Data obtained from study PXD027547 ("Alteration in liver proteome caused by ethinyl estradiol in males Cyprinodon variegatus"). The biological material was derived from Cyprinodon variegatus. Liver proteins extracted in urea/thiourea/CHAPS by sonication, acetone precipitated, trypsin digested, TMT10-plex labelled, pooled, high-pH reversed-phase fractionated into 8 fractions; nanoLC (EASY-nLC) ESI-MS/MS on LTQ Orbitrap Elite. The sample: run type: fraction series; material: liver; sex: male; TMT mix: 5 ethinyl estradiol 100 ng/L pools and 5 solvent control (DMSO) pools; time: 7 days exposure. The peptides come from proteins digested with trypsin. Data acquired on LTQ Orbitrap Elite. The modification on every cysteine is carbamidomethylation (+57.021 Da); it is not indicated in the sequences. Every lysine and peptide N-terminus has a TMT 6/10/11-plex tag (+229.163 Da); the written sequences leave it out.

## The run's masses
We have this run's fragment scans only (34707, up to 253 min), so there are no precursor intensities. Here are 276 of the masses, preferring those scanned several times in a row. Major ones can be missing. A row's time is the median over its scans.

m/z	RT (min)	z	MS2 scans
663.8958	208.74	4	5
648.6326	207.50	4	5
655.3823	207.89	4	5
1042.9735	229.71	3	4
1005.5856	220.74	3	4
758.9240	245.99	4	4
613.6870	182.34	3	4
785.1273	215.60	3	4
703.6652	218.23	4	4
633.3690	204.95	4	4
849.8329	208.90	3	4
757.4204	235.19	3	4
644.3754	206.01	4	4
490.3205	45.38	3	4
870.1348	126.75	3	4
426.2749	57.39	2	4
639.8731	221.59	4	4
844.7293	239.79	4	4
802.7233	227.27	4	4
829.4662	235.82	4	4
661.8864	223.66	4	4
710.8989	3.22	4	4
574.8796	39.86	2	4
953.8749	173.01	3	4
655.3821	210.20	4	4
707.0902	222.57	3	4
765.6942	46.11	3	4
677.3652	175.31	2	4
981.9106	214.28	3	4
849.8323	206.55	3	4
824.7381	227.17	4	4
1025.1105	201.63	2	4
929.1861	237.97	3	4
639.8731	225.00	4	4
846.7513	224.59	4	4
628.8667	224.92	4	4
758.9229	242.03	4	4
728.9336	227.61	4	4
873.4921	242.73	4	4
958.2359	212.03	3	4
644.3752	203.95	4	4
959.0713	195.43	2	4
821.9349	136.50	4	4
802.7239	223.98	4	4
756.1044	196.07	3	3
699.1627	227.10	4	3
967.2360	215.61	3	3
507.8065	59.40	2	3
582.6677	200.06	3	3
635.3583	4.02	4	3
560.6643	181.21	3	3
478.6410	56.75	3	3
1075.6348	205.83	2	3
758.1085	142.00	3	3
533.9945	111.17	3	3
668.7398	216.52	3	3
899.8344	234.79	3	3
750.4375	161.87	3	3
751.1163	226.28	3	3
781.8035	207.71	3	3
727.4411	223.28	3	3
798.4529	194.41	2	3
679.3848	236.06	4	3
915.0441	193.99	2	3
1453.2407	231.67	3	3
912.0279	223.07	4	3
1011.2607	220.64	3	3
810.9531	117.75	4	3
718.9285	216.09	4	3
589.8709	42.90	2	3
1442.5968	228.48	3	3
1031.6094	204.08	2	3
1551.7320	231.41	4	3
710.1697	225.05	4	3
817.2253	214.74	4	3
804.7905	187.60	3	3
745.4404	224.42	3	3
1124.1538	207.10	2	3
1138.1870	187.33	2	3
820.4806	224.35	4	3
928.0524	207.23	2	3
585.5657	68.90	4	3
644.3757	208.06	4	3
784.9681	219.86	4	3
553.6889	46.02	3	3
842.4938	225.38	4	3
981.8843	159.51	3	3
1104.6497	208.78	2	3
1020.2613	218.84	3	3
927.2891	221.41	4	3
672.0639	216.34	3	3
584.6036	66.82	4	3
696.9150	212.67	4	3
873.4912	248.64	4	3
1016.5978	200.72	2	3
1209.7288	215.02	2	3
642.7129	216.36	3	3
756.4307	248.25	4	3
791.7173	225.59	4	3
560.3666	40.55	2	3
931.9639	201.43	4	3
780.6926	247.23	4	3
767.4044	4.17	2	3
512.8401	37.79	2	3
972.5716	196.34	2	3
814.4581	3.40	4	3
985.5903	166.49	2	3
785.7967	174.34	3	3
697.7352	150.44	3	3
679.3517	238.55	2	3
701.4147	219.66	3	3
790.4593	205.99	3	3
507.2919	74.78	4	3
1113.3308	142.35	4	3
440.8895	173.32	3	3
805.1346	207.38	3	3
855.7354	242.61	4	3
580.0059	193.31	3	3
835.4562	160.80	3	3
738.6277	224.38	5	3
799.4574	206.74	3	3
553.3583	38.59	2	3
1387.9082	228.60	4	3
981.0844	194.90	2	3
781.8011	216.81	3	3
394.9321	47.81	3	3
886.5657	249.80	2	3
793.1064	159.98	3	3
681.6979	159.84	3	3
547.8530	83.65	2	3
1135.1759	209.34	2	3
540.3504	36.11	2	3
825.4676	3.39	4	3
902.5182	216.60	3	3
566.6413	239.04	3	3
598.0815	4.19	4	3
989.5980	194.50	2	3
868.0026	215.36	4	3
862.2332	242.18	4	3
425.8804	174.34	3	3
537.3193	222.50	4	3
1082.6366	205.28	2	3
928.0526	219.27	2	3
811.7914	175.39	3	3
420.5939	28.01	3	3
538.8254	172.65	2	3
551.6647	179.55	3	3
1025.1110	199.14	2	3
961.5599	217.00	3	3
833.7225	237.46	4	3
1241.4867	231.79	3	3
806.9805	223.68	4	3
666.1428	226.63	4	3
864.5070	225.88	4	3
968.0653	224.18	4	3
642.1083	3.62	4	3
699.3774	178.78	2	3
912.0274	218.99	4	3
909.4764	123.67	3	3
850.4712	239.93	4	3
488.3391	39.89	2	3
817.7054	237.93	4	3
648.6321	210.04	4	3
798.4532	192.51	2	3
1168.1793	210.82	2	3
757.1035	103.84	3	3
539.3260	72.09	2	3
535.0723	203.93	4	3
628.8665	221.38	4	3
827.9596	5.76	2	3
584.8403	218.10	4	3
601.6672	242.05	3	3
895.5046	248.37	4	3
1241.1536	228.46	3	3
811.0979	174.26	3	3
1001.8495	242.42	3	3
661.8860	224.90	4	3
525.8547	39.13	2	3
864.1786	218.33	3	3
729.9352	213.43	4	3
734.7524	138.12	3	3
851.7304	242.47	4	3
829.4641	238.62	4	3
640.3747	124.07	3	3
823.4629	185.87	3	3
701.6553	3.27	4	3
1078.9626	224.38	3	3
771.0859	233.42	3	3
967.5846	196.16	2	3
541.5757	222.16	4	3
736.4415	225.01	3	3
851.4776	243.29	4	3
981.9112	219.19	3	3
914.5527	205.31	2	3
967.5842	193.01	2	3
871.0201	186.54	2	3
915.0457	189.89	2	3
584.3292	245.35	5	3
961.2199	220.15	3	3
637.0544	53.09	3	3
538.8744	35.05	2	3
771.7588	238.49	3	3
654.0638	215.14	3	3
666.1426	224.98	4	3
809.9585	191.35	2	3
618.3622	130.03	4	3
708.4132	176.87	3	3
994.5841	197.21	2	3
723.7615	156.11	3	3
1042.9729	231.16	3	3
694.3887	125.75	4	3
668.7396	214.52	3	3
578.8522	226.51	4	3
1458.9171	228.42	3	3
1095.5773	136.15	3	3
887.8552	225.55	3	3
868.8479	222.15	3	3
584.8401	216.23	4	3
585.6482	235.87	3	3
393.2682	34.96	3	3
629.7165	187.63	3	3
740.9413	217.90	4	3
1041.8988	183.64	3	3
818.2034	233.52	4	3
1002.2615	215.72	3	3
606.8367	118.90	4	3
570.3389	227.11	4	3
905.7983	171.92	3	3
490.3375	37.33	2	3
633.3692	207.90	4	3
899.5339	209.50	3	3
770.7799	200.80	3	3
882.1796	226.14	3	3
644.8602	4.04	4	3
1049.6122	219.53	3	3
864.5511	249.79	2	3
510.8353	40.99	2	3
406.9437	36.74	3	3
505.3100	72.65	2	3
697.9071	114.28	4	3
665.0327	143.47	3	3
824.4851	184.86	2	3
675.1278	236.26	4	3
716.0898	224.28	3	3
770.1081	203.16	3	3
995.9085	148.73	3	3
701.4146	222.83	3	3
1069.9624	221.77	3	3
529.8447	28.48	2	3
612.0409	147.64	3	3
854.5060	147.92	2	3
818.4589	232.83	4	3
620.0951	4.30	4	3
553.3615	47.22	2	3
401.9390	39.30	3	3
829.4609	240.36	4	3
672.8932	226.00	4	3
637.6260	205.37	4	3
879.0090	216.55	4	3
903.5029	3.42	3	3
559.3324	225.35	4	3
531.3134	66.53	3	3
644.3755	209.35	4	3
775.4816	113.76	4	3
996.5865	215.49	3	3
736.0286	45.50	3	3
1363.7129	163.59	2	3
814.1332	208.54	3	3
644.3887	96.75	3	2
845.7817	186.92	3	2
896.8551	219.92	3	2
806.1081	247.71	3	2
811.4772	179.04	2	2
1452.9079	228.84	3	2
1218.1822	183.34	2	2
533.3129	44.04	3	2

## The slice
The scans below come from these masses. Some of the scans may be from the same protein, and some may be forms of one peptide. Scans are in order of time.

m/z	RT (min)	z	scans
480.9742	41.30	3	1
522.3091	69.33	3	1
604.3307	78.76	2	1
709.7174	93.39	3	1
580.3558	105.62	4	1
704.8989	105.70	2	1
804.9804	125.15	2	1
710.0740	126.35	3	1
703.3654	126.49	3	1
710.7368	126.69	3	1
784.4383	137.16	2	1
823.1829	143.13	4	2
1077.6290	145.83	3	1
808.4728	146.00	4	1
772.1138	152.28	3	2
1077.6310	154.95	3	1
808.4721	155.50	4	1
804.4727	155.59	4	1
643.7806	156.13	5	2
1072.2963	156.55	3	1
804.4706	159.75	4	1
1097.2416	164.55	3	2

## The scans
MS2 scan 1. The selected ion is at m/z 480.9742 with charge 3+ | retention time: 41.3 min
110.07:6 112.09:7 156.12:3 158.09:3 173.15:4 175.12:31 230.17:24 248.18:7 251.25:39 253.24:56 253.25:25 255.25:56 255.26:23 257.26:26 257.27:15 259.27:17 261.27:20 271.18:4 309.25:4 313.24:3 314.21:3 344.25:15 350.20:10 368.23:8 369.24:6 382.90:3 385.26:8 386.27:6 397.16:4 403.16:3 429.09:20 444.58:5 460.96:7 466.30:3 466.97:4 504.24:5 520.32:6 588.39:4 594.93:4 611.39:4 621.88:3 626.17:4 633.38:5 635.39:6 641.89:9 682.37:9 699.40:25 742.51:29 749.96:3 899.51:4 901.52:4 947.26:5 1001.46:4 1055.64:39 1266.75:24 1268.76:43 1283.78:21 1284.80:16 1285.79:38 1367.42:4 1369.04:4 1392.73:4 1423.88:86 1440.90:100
Ions assigned: y1 (175.12), y3 (385.26), y4 (742.51), y7 (1055.64), b1 (386.27), b4 (699.40), b4^2+ (350.20), y1-NH3 (158.09), y2-NH3 (271.18), y3-NH3 (368.23), b2-NH3 (466.30), b4-NH3 (682.37), b5-NH3^2+ (520.32), p (1440.90), imm. R-NH3 (112.09), whole tag (230.17)
Sequences that fit:
- RPTDKPLR [secure, 98%]

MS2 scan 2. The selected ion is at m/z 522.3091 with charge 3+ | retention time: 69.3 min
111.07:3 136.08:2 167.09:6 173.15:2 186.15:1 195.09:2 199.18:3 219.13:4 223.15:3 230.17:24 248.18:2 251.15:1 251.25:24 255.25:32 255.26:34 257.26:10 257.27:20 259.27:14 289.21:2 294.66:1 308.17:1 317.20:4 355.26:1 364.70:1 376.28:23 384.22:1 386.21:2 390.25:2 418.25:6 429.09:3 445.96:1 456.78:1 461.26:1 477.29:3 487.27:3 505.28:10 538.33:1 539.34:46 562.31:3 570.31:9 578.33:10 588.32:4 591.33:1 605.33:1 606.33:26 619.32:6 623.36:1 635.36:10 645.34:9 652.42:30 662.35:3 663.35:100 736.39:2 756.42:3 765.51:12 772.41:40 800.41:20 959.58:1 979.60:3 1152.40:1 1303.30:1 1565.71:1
Ions assigned: y1 (376.28), y2 (539.34), y3 (652.42), y4 (765.51), y6 (959.58), b1 (317.20), b2 (418.25), b3 (505.28), b4 (606.33), b5 (663.35), b6 (800.41), b3-H2O (487.27), b4-H2O (588.32), b5-H2O (645.34), a1 (289.21), a2 (390.25), a3 (477.29), a4 (578.33), a5 (635.36), a6 (772.41), internal GH-CO (167.09), internal GH (195.09), internal HL-CO (223.15), internal HL (251.15), internal GHL (308.17), imm. Y (136.08), whole tag (230.17)
Sequences that fit:
- STSTGHLIYK [secure, 99%]

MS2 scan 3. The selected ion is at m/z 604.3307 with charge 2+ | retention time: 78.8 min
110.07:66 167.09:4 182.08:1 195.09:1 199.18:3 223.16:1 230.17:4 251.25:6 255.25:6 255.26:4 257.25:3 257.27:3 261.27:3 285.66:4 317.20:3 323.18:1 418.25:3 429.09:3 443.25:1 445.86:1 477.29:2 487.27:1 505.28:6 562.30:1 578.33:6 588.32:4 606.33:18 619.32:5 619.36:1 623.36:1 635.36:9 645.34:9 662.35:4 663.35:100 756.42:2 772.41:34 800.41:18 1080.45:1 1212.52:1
Compared with scan 2, this peptide measures about 357.26 Da lighter. The peaks in common include that scan's b1, b2, b3, b4, b5 and b6. Moved by the same mass: that scan's y2 to 182.08 (y1 here).
Ions assigned: y1 (182.08), b1 (317.20), b2 (418.25), b3 (505.28), b4 (606.33), b5 (663.35), b6 (800.41), b3-H2O (487.27), b4-H2O (588.32), b5-H2O (645.34), a3 (477.29), a4 (578.33), a5 (635.36), a6 (772.41), internal GH-CO (167.09), internal GH (195.09), imm. H (110.07), whole tag (230.17)
Sequences that fit:
- STSTGHLIY [secure, 99%]

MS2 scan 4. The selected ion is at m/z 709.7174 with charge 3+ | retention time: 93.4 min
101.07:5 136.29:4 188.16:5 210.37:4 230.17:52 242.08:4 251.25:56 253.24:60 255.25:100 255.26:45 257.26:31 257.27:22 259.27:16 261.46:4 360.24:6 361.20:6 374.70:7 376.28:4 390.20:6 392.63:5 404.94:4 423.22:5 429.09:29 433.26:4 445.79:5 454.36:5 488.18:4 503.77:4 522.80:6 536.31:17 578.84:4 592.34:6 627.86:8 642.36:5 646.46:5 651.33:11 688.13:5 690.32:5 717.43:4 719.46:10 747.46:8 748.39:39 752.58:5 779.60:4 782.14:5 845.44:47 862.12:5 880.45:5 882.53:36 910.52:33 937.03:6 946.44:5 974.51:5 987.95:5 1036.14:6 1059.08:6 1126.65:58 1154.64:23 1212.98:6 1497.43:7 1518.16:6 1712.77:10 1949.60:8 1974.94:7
Ions assigned: y1 (376.28), y2 (536.31), y3 (651.33), y4 (748.39), y4^2+ (374.70), y5 (845.44), y5^2+ (423.22), b1 (390.20), b2 (747.46), b3 (910.52), b5 (1154.64), a2 (719.46), a3 (882.53), a5 (1126.65), imm. Q (101.07), whole tag (230.17)
Sequences that fit:
- CKYPFQPPDCK [secure, 99%]

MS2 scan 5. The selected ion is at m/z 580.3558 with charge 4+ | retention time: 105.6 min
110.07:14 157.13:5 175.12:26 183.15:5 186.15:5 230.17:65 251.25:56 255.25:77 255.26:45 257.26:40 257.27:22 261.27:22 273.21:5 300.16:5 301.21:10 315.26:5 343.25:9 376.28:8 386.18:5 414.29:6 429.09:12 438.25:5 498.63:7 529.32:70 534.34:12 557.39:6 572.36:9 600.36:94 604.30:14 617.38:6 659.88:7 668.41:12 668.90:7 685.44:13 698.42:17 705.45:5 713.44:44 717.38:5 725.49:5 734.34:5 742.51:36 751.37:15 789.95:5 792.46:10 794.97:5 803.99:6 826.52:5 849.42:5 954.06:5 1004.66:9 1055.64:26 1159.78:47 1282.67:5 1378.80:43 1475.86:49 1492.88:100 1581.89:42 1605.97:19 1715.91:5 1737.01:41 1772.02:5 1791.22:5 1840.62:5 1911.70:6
Compared with scan 1, the neutral mass is about 877.49 Da heavier. Recurring here: scan 1's y1, y4 and y7.
Ions assigned: y1 (175.12), y4 (742.51), y7 (1055.64), y10^2+ (698.42), y11 (1492.88), y12 (1605.97), b1 (301.21), b2 (414.29), b3 (529.32), b4 (600.36), b5 (713.44), b6 (826.52), y4-NH3 (725.49), y10-NH3 (1378.80), y11-NH3 (1475.86), y12-NH3^2+ (794.97), a1 (273.21), a4 (572.36), a5 (685.44), internal LDA (300.16), internal PPSR (438.25), whole tag (230.17)
Sequences that fit:
- ALDAILPPSRPTDKPLR [secure, 99%]

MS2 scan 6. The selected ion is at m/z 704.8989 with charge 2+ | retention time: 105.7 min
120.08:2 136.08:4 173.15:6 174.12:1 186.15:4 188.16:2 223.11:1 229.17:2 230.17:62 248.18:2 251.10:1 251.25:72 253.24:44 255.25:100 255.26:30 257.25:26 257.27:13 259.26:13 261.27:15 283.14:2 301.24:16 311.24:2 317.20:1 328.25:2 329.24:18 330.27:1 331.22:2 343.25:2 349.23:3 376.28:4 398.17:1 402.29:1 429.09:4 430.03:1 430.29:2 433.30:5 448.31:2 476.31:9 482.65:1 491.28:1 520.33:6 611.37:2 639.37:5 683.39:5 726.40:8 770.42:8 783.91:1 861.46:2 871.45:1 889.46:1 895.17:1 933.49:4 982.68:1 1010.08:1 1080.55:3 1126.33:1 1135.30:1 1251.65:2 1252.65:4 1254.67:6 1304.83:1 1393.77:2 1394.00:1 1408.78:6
Ions assigned: y1 (376.28), y2 (433.30), y3 (520.33), y4 (683.39), y5 (770.42), y6 (933.49), y7 (1080.55), b1 (329.24), b2 (476.31), b3 (639.37), b4 (726.40), b5 (889.46), b5-H2O (871.45), a1 (301.24), a2 (448.31), a3 (611.37), a5 (861.46), p (1408.78), imm. F (120.08), imm. Y (136.08), whole tag (230.17)
Sequences that fit:
- VFYSYSGK [secure, 99%]

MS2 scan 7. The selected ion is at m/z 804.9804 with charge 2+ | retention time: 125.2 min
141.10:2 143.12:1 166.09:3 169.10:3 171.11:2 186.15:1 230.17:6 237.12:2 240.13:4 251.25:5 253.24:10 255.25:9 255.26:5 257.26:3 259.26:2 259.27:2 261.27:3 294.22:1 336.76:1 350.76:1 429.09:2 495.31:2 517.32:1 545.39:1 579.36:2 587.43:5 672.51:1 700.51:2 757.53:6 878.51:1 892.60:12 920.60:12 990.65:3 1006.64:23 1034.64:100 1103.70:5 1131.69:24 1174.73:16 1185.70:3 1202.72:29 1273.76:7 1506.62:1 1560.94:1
Ions assigned: y1 (166.09), y2 (237.12), b1 (587.43), b2 (700.51), b3 (757.53), b4 (920.60), b5 (1034.64), b6 (1131.69), b7 (1202.72), b8 (1273.76), b7-NH3 (1185.70), a2 (672.51), a4 (892.60), a5 (1006.64), a6 (1103.70), a7 (1174.73), internal PA-CO (141.10), internal IG-CO (143.12), internal PA (169.10), internal IG (171.11), internal PAA (240.13), whole tag (230.17)
Sequences that fit:
- KIGYNPAAVAF [secure, 99%]

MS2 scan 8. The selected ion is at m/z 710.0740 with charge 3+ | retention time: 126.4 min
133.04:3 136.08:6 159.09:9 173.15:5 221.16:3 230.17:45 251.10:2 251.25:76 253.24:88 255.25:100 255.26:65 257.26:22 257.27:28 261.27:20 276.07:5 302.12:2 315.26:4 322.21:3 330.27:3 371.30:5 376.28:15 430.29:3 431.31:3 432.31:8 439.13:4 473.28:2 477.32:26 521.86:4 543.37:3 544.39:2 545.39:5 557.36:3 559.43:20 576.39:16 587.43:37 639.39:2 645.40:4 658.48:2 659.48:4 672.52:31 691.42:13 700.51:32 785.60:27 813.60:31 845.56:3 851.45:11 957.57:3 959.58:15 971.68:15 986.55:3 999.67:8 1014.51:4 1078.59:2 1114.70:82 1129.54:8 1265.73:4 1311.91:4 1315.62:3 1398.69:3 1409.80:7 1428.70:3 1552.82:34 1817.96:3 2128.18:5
Ions assigned: y1 (376.28), y2 (477.32), y3 (576.39), y4 (691.42), y5 (851.45), y6 (1014.51), y7 (1129.54), y8 (1315.62), y9 (1428.70), b1 (587.43), b2 (700.51), b3 (813.60), b4 (999.67), b5 (1114.70), b6^2+ (639.39), b8 (1552.82), a1 (559.43), a2 (672.52), a3 (785.60), a4 (971.68), internal CD (276.07), internal WD (302.12), internal DYC (439.13), imm. C(cam) (133.04), imm. Y (136.08), imm. W (159.09), whole tag (230.17)
Sequences that fit:
- KLLWDYCDVTK [secure, 99%]

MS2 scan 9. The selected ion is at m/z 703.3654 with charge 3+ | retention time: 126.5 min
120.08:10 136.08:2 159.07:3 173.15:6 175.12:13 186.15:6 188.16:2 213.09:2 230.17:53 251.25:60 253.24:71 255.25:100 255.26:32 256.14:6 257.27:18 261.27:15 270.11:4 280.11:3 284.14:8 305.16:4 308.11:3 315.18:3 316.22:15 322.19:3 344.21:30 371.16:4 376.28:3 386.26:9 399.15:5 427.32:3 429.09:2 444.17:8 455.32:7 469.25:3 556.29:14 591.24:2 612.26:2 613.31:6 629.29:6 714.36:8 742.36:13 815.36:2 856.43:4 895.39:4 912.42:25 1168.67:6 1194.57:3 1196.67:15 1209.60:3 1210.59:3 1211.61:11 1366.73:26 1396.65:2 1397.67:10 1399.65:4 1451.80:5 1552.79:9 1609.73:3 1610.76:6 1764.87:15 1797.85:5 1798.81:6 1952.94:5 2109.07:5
Ions assigned: y1 (175.12), y2 (322.19), y3 (469.25), y4 (629.29), y5 (815.36), y6 (912.42), y8 (1366.73), y10 (1552.79), y12 (1764.87), b1 (344.21), b3 (556.29), b4 (613.31), b5 (742.36), b7 (1196.67), y2-NH3 (305.16), y4-NH3 (612.26), y6-NH3 (895.39), a1 (316.22), a5 (714.36), a7 (1168.67), internal PDG (270.11), internal PDGE (399.15), internal PWC (444.17), internal PWCF (591.24), imm. F (120.08), whole tag (230.17)
Sequences that fit:
- NPDGEPKPWCFFR [secure, 99%]

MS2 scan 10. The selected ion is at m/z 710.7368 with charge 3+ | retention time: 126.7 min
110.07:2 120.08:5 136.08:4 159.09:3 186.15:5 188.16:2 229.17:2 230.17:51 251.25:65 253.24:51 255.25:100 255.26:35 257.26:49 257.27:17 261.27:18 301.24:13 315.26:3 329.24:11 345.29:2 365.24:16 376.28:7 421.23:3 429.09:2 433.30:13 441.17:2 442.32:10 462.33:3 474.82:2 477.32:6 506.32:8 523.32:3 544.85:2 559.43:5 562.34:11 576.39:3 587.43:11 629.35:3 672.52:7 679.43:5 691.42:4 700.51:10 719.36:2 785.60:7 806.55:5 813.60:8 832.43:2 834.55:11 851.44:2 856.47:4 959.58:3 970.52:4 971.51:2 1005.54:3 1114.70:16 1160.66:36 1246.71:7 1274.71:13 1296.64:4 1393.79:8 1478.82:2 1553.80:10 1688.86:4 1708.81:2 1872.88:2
Ions assigned: y1 (376.28), y2 (477.32), y3 (576.39), y4 (691.42), y5 (851.44), b1 (587.43), b2 (700.51), b3 (813.60), b5 (1114.70), a1 (559.43), a2 (672.52), a3 (785.60), imm. Y (136.08), imm. W (159.09), whole tag (230.17)
Sequences that fit:
- KLLWDYCDVTK picked at isotope +2 [probable, 90%]

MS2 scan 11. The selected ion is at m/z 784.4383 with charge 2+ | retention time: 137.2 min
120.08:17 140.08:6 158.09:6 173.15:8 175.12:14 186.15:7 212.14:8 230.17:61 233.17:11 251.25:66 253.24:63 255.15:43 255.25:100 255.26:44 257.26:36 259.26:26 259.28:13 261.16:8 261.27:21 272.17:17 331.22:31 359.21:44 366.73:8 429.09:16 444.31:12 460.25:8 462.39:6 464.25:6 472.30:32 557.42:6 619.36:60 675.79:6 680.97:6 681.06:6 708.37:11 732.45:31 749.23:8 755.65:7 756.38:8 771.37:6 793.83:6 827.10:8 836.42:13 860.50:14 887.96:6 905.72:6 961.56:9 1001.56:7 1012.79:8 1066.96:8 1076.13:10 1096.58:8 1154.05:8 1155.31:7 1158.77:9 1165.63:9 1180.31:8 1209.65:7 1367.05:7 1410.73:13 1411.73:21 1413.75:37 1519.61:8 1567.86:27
Ions assigned: y1 (175.12), y2 (272.17), y4 (460.25), y6 (708.37), y7 (836.42), y9 (1096.58), b1 (359.21), b2 (472.30), b3 (619.36), b4 (732.45), b5 (860.50), b6 (961.56), y1-NH3 (158.09), y2-NH3 (255.15), a1 (331.22), a2 (444.31), p (1567.86), imm. F (120.08), whole tag (230.17)
Sequences that fit:
- ELFIQTFSTPR [secure, 99%]

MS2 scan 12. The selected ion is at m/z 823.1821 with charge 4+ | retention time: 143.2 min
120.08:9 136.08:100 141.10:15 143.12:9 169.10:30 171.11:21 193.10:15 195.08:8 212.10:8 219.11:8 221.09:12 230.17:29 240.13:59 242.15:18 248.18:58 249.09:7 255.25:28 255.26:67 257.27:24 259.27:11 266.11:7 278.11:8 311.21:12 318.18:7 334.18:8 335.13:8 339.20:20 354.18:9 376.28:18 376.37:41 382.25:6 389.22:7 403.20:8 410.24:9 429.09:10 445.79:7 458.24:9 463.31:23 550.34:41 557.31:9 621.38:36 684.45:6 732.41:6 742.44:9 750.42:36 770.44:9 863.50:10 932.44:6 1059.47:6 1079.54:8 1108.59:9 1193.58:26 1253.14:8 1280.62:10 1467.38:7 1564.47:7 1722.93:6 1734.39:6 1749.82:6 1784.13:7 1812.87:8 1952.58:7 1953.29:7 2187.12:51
Ions assigned: y1 (376.28), y2 (463.31), y3 (550.34), y4 (621.38), y5 (750.42), y6 (863.50), y8 (1108.59), y10 (1280.62), y5-H2O (732.41), internal PAA (240.13), internal AAV (242.15), internal VAF (318.18), internal GYN (335.13), internal PAAV (339.20), internal NPAA (354.18), internal AVAF (389.22), internal PAAVA (410.24), internal PAAVAF (557.31), imm. F (120.08), imm. Y (136.08), whole tag (230.17)
Sequences that fit:
- IGYNPAAVAFVPISGWHGDNMLEASSK [probable, 90%]

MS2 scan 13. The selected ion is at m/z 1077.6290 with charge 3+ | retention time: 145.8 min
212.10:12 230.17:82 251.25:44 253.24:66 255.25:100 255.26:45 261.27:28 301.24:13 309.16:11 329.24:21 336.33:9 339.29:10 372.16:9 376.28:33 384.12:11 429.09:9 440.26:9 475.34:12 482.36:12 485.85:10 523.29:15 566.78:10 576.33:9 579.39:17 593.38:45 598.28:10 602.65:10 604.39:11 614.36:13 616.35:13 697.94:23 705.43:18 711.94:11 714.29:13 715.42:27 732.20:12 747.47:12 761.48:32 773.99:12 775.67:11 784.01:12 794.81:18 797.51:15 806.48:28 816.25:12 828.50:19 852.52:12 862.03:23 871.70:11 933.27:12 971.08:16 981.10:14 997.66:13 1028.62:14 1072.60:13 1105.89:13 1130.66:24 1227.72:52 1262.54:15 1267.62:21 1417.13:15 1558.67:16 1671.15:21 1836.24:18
Ions assigned: y1 (376.28), y2 (475.34), y3 (604.39), y4 (705.43), y5 (806.48), y8 (1130.66), y9 (1227.72), y9^2+ (614.36), b1 (329.24), b4 (616.35), b5 (715.42), b6 (828.50), b7^2+ (593.38), a1 (301.24), internal PPN (309.16), internal PPNLT (523.29), whole tag (230.17)
Sequences that fit:
- VETGVLKPGM(ox)VVTFAPPNLTTEVK [secure, 98%]

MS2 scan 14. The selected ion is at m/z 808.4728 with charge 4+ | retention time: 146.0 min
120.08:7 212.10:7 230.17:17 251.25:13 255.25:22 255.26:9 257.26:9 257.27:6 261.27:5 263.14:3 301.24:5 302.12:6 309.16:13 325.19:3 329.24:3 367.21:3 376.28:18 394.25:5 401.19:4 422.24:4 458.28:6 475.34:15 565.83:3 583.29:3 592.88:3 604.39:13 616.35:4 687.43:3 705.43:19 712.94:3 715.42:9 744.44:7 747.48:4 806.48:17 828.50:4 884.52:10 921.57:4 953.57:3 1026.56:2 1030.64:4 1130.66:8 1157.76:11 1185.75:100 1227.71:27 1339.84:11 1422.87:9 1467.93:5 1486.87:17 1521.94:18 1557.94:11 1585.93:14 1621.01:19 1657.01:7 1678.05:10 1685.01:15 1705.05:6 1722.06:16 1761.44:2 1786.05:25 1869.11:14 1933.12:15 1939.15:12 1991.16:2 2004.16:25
The same neutral mass as scan 13, in a different charge state and at about the same time. Shared peaks include scan 13's b6, y1, y2, y3, y4, y5, y8 and y9.
Ions assigned: y1 (376.28), y2 (475.34), y3 (604.39), y4 (705.43), y5 (806.48), y8 (1130.66), y8^2+ (565.83), y9 (1227.71), b1 (329.24), b2 (458.28), b4 (616.35), b5 (715.42), b6 (828.50), b7 (1185.75), b9 (1339.84), b10 (1486.87), b11 (1585.93), b12 (1685.01), b13 (1786.05), b14 (1933.12), b15 (2004.16), y4-H2O (687.43), b10-CH4SO (1422.87), b11-CH4SO (1521.94), b12-CH4SO (1621.01), b13-CH4SO (1722.06), b13-H2O^2+ (884.52), b14-CH4SO (1869.11), a1 (301.24), a7 (1157.76), a11 (1557.94), a12 (1657.01), internal PN (212.10), internal PGM(ox) (302.12), internal PPN (309.16), internal PNL (325.19), internal PGM(ox)V (401.19), internal PPNL (422.24), imm. F (120.08), whole tag (230.17)
Sequences that fit:
- VETGVLKPGM(ox)VVTFAPPNLTTEVK [secure, 98%]

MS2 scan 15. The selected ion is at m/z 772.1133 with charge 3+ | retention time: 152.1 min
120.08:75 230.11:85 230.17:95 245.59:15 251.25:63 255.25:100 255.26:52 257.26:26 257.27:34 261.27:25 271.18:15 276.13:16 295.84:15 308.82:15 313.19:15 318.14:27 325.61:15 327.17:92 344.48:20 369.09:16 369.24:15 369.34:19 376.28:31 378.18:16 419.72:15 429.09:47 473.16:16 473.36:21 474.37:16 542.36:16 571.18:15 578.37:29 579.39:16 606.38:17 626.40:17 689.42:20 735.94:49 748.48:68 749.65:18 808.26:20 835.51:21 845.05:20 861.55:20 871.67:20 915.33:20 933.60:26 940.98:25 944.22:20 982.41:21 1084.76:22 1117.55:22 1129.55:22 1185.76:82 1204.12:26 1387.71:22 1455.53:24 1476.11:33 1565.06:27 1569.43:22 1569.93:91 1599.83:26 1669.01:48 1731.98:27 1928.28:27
Ions assigned: y2 (230.11), y3 (327.17), y11 (1129.55), b7 (1185.76), b10^2+ (735.94), b11 (1569.93), b12 (1669.01), imm. F (120.08), whole tag (230.17)
Sequences that fit:
- VETGVLKPGMVVTFAPPN [uncertain, 40%]
- none of these [uncertain, 60%]

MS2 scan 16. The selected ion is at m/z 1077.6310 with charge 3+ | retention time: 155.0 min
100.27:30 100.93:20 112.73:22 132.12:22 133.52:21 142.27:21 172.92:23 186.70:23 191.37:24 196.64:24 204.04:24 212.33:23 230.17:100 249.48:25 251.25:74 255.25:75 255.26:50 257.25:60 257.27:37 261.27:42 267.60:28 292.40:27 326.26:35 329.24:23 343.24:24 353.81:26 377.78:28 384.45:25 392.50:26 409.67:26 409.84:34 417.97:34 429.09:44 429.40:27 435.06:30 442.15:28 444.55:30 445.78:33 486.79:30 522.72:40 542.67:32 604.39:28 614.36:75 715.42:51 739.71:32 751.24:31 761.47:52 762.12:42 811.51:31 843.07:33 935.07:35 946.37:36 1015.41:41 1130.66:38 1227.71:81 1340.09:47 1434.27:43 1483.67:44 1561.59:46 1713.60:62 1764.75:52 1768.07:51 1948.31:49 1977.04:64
The same precursor as scan 13, but 9 min later. The peaks in common include scan 13's b1, b5, y3, y8, y9 and y9^2+.
Ions assigned: y3 (604.39), y8 (1130.66), y9 (1227.71), y9^2+ (614.36), b1 (329.24), b5 (715.42), whole tag (230.17)
Sequences that fit:
- VETGVLKPGM(ox)VVTFAPPNLTTEVK [uncertain, 60%]
- none of these [uncertain, 40%]

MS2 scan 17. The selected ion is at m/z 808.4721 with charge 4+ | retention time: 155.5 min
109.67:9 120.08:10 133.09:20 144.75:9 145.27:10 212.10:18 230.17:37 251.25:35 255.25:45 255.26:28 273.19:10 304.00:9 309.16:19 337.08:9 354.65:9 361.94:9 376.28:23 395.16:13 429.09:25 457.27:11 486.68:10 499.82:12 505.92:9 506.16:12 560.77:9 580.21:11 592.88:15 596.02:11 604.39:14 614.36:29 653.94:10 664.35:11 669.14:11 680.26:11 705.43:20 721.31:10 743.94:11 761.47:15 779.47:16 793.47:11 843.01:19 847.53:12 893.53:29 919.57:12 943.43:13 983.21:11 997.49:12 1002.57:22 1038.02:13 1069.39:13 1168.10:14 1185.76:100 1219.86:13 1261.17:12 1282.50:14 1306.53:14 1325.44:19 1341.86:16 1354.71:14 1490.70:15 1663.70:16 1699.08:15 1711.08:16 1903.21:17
The same precursor as scan 14, but 9 min later. Recurring here: that scan's b7, y1, y3 and y4.
Ions assigned: y1 (376.28), y3 (604.39), y4 (705.43), y6 (919.57), y9^2+ (614.36), b7 (1185.76), b10^2+ (743.94), b11^2+ (793.47), b12^2+ (843.01), b13^2+ (893.53), b15^2+ (1002.57), internal PPN (309.16), imm. F (120.08), whole tag (230.17)
Sequences that fit:
- VETGVLKPGM(ox)VVTFAPPNLTTEVK [probable, 85%]
- none of these [outside chance, 15%]

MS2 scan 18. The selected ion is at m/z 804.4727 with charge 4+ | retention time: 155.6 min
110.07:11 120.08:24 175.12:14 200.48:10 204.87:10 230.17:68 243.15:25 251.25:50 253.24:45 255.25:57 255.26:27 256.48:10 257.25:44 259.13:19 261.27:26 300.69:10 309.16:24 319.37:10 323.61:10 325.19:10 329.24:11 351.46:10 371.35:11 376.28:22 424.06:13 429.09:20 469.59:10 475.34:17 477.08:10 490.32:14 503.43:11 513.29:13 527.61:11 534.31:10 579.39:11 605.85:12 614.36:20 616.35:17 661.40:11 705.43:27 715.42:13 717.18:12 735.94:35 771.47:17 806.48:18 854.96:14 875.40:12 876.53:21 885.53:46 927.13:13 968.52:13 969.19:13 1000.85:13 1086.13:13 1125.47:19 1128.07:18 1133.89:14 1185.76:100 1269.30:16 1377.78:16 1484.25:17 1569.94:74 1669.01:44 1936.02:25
Compared with scan 17, the neutral mass is about 16.00 Da lighter. Shared peaks include that scan's b7, y1, y4 and y9^2+. Shifted by that mass, divided by the ion's charge: that scan's b10^2+ to 735.94, b13^2+ to 885.53.
Ions assigned: y1 (376.28), y2 (475.34), y4 (705.43), y5 (806.48), y9^2+ (614.36), b1 (329.24), b4 (616.35), b5 (715.42), b7 (1185.76), b10^2+ (735.94), b11 (1569.94), b12 (1669.01), b13^2+ (885.53), y9-NH3^2+ (605.85), b13-H2O^2+ (876.53), internal PPN (309.16), internal PNL (325.19), imm. F (120.08), whole tag (230.17)
Sequences that fit:
- VETGVLKPGMVVTFAPPNLTTEVK [secure, 99%]

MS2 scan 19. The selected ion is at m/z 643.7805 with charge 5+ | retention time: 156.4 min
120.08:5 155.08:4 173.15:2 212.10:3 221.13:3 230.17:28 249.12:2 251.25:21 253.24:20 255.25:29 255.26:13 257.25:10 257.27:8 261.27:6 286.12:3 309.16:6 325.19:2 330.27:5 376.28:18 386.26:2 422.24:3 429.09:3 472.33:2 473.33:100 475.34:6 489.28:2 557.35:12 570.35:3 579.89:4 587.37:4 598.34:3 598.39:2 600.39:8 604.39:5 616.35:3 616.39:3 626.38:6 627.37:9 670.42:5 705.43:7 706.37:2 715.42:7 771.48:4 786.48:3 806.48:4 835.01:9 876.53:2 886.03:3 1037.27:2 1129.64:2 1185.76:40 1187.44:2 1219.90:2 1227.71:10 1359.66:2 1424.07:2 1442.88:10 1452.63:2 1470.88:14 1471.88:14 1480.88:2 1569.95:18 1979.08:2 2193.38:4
Same neutral mass as scan 18, in a different charge state. Recurring here: scan 18's b4, b5, b7, b11, y1, y2, y4 and y5.
Ions assigned: y1 (376.28), y2 (475.34), y3 (604.39), y4 (705.43), y5 (806.48), y9 (1227.71), b4 (616.35), b5 (715.42), b7 (1185.76), b9^2+ (670.42), b10 (1470.88), b11 (1569.95), b12^2+ (835.01), b4-H2O (598.34), b13-H2O^2+ (876.53), a10 (1442.88), internal PGM (286.12), internal PPN (309.16), internal PNL (325.19), internal PPNL (422.24), imm. F (120.08), whole tag (230.17), b10 isotope (1471.88)
Sequences that fit:
- VETGVLKPGMVVTFAPPNLTTEVK [secure, 99%]

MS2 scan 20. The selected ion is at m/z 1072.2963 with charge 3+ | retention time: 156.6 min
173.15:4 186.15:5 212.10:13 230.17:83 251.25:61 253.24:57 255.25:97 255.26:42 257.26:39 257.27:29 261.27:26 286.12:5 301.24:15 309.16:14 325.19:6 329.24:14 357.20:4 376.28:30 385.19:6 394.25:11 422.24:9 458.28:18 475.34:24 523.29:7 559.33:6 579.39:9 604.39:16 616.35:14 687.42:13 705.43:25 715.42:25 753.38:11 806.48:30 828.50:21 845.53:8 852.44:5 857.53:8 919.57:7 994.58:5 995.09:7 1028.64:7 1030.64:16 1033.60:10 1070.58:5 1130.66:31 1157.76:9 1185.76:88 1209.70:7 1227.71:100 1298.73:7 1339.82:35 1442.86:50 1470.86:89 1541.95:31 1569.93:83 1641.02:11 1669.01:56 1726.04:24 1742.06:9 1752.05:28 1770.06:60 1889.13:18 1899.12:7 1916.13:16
Same neutral mass as scan 19, at another charge and at about the same time. The peaks in common include scan 19's b7, b11, y1, y2, y3, y4, y5 and y9.
Ions assigned: y1 (376.28), y2 (475.34), y3 (604.39), y4 (705.43), y5 (806.48), y6 (919.57), y7 (1033.60), y8 (1130.66), y9 (1227.71), b1 (329.24), b2 (458.28), b3 (559.33), b4 (616.35), b5 (715.42), b6 (828.50), b7 (1185.76), b9 (1339.82), b11 (1569.93), b12 (1669.01), b13 (1770.06), b15^2+ (994.58), y4-H2O (687.42), y9-H2O (1209.70), b13-H2O (1752.05), b14-H2O (1899.12), a1 (301.24), a7 (1157.76), a11 (1541.95), a12 (1641.02), a13 (1742.06), internal PN (212.10), internal PGM (286.12), internal PPN (309.16), internal PNL (325.19), internal PGMV (385.19), internal PPNL (422.24), internal PPNLT (523.29), whole tag (230.17)
Sequences that fit:
- VETGVLKPGMVVTFAPPNLTTEVK [secure, 99%]

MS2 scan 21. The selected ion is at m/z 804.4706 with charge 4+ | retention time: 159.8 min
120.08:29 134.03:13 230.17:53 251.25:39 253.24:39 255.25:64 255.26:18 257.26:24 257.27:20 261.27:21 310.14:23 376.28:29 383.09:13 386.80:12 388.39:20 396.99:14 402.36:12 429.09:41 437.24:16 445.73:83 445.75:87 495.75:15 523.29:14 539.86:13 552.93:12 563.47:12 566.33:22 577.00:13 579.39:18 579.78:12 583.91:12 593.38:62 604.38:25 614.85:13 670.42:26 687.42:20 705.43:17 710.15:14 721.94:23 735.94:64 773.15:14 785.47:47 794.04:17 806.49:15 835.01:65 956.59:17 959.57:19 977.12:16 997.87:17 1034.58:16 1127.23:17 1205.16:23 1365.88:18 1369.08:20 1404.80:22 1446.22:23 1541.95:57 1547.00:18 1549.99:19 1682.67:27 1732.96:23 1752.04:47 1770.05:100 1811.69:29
Same precursor as scan 18, but 4 min later. Recurring here: scan 18's b10^2+, y1, y4 and y5.
Ions assigned: y1 (376.28), y3 (604.38), y4 (705.43), y5 (806.49), b7^2+ (593.38), b9^2+ (670.42), b10^2+ (735.94), b11^2+ (785.47), b12^2+ (835.01), b13 (1770.05), y4-H2O (687.42), b13-H2O (1752.04), internal PPNLT (523.29), imm. F (120.08), whole tag (230.17)
Sequences that fit:
- VETGVLKPGMVVTFAPPNLTTEVK [probable, 90%]

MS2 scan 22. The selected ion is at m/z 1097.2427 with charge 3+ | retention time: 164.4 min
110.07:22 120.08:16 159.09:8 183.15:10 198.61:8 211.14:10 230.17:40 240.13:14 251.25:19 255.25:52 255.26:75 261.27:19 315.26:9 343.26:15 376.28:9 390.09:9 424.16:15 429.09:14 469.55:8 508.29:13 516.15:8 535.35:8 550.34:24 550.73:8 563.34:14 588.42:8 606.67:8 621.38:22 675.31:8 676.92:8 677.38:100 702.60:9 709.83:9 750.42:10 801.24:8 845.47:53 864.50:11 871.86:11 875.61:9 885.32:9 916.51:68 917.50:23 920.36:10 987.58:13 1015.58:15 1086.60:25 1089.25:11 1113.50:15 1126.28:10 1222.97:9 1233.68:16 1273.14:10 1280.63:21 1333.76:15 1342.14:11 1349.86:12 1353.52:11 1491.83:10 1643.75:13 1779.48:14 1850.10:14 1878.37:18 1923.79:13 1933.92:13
The same neutral mass as scan 12, in a different charge state, but 21 min later. Recurring here: that scan's y1, y3, y4, y5 and y10.
Ions assigned: y1 (376.28), y3 (550.34), y4 (621.38), y5 (750.42), y10 (1280.63), b1 (343.26), b3 (563.34), b4 (677.38), b6 (845.47), b7 (916.51), b8 (1015.58), b9 (1086.60), b10 (1233.68), a1 (315.26), a3 (535.35), a8 (987.58), internal PI-CO (183.15), internal PI (211.14), internal PAA (240.13), internal HGDN (424.16), imm. H (110.07), imm. F (120.08), imm. W (159.09), whole tag (230.17)
Sequences that fit:
- IGYNPAAVAFVPISGWHGDNMLEASSK [secure, 99%]

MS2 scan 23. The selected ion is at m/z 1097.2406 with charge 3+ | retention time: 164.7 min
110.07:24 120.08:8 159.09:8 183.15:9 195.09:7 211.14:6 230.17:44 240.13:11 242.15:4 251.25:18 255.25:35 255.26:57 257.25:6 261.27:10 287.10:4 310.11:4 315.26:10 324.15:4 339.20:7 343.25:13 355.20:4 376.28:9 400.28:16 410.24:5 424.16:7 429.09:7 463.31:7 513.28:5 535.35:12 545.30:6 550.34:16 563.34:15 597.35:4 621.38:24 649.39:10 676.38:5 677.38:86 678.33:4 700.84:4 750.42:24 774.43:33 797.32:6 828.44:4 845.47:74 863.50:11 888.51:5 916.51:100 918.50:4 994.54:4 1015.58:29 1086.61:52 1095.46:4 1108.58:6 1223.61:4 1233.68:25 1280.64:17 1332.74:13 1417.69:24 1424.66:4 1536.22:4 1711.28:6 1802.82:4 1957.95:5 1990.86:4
Same neutral mass as scan 12, at another charge, but 22 min later. The peaks in common include that scan's y1, y2, y3, y4, y5, y6, y8 and y10.
Ions assigned: y1 (376.28), y2 (463.31), y3 (550.34), y4 (621.38), y5 (750.42), y6 (863.50), y7 (994.54), y8 (1108.58), y9 (1223.61), y10 (1280.64), y11 (1417.69), y16 (1957.95), b1 (343.25), b2 (400.28), b3 (563.34), b4 (677.38), b5 (774.43), b6 (845.47), b7 (916.51), b8 (1015.58), b9 (1086.61), b10 (1233.68), b11 (1332.74), y11-NH3^2+ (700.84), b6-NH3 (828.44), a1 (315.26), a3 (535.35), a4 (649.39), a7 (888.51), internal PI-CO (183.15), internal HG (195.09), internal PI (211.14), internal PAA (240.13), internal AAV (242.15), internal GDN (287.10), internal HGD (310.11), internal WH (324.15), internal PISG (355.20), internal PAAVA (410.24), internal HGDN (424.16), internal PISGWH (678.33), imm. H (110.07), imm. F (120.08), imm. W (159.09), whole tag (230.17)
Sequences that fit:
- IGYNPAAVAFVPISGWHGDNMLEASSK [secure, 99%]

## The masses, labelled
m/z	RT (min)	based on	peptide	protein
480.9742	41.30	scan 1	RPTDKPLR	Elongation factor 1-alpha (A0A3Q2EEE5)
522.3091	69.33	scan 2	STSTGHLIYK	Elongation factor 1-alpha (A0A3Q2EEE5)
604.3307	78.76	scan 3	STSTGHLIY	Elongation factor 1-alpha (A0A3Q2EEE5)
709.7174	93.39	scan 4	CKYPFQPPDCK	trypsin (A0A3Q2EB49)
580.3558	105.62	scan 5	ALDAILPPSRPTDKPLR	Elongation factor 1-alpha (A0A3Q2EEE5)
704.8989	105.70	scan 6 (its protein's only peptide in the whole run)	VFYSYSGK	Protein S100 (A0A3Q2EE09) (rests on one peptide)
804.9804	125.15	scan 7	KIGYNPAAVAF	Elongation factor 1-alpha (A0A3Q2EEE5)
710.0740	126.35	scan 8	KLLWDYCDVTK	trypsin (A0A3Q2EB49)
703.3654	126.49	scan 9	NPDGEPKPWCFFR	trypsin (A0A3Q2EB49)
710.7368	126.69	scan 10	KLLWDYCDVTK picked at isotope +2	trypsin (A0A3Q2EB49)
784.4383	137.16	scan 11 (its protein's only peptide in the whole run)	ELFIQTFSTPR	Ribosome biogenesis protein BRX1 homolog (A0A3Q2D6Q6) (rests on one peptide)
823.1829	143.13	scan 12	IGYNPAAVAFVPISGWHGDNMLEASSK	Elongation factor 1-alpha (A0A3Q2EEE5)
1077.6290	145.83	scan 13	VETGVLKPGM(ox)VVTFAPPNLTTEVK	Elongation factor 1-alpha (A0A3Q2EEE5)
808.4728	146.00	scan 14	VETGVLKPGM(ox)VVTFAPPNLTTEVK	Elongation factor 1-alpha (A0A3Q2EEE5)
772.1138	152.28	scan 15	VETGVLKPGMVVTFAPPN (only a guess)	Elongation factor 1-alpha (A0A3Q2EEE5), if the peptide is right
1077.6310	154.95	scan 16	VETGVLKPGM(ox)VVTFAPPNLTTEVK (uncertain)	Elongation factor 1-alpha (A0A3Q2EEE5), if the peptide is right
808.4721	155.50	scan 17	VETGVLKPGM(ox)VVTFAPPNLTTEVK	Elongation factor 1-alpha (A0A3Q2EEE5)
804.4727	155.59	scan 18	VETGVLKPGMVVTFAPPNLTTEVK	Elongation factor 1-alpha (A0A3Q2EEE5)
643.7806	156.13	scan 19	VETGVLKPGMVVTFAPPNLTTEVK	Elongation factor 1-alpha (A0A3Q2EEE5)
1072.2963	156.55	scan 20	VETGVLKPGMVVTFAPPNLTTEVK	Elongation factor 1-alpha (A0A3Q2EEE5)
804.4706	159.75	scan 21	VETGVLKPGMVVTFAPPNLTTEVK	Elongation factor 1-alpha (A0A3Q2EEE5)
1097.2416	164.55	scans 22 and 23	IGYNPAAVAFVPISGWHGDNMLEASSK	Elongation factor 1-alpha (A0A3Q2EEE5)

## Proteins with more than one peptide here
- Scans 1, 2, 3, 5, 7, 12, 13, 14, 17, 18, 19, 20, 21, 22 and 23: 7 peptides of Elongation factor 1-alpha (A0A3Q2EEE5). These scans cover residues 21-30, 180-207, 231-247 and 267-290 of its 461 residues. Scans 15 and 16 may belong here too.
- Scans 4, 8, 9 and 10: 3 peptides of trypsin (A0A3Q2EB49). These scans cover residues 196-206, 303-315 and 319-329 of its 642 residues.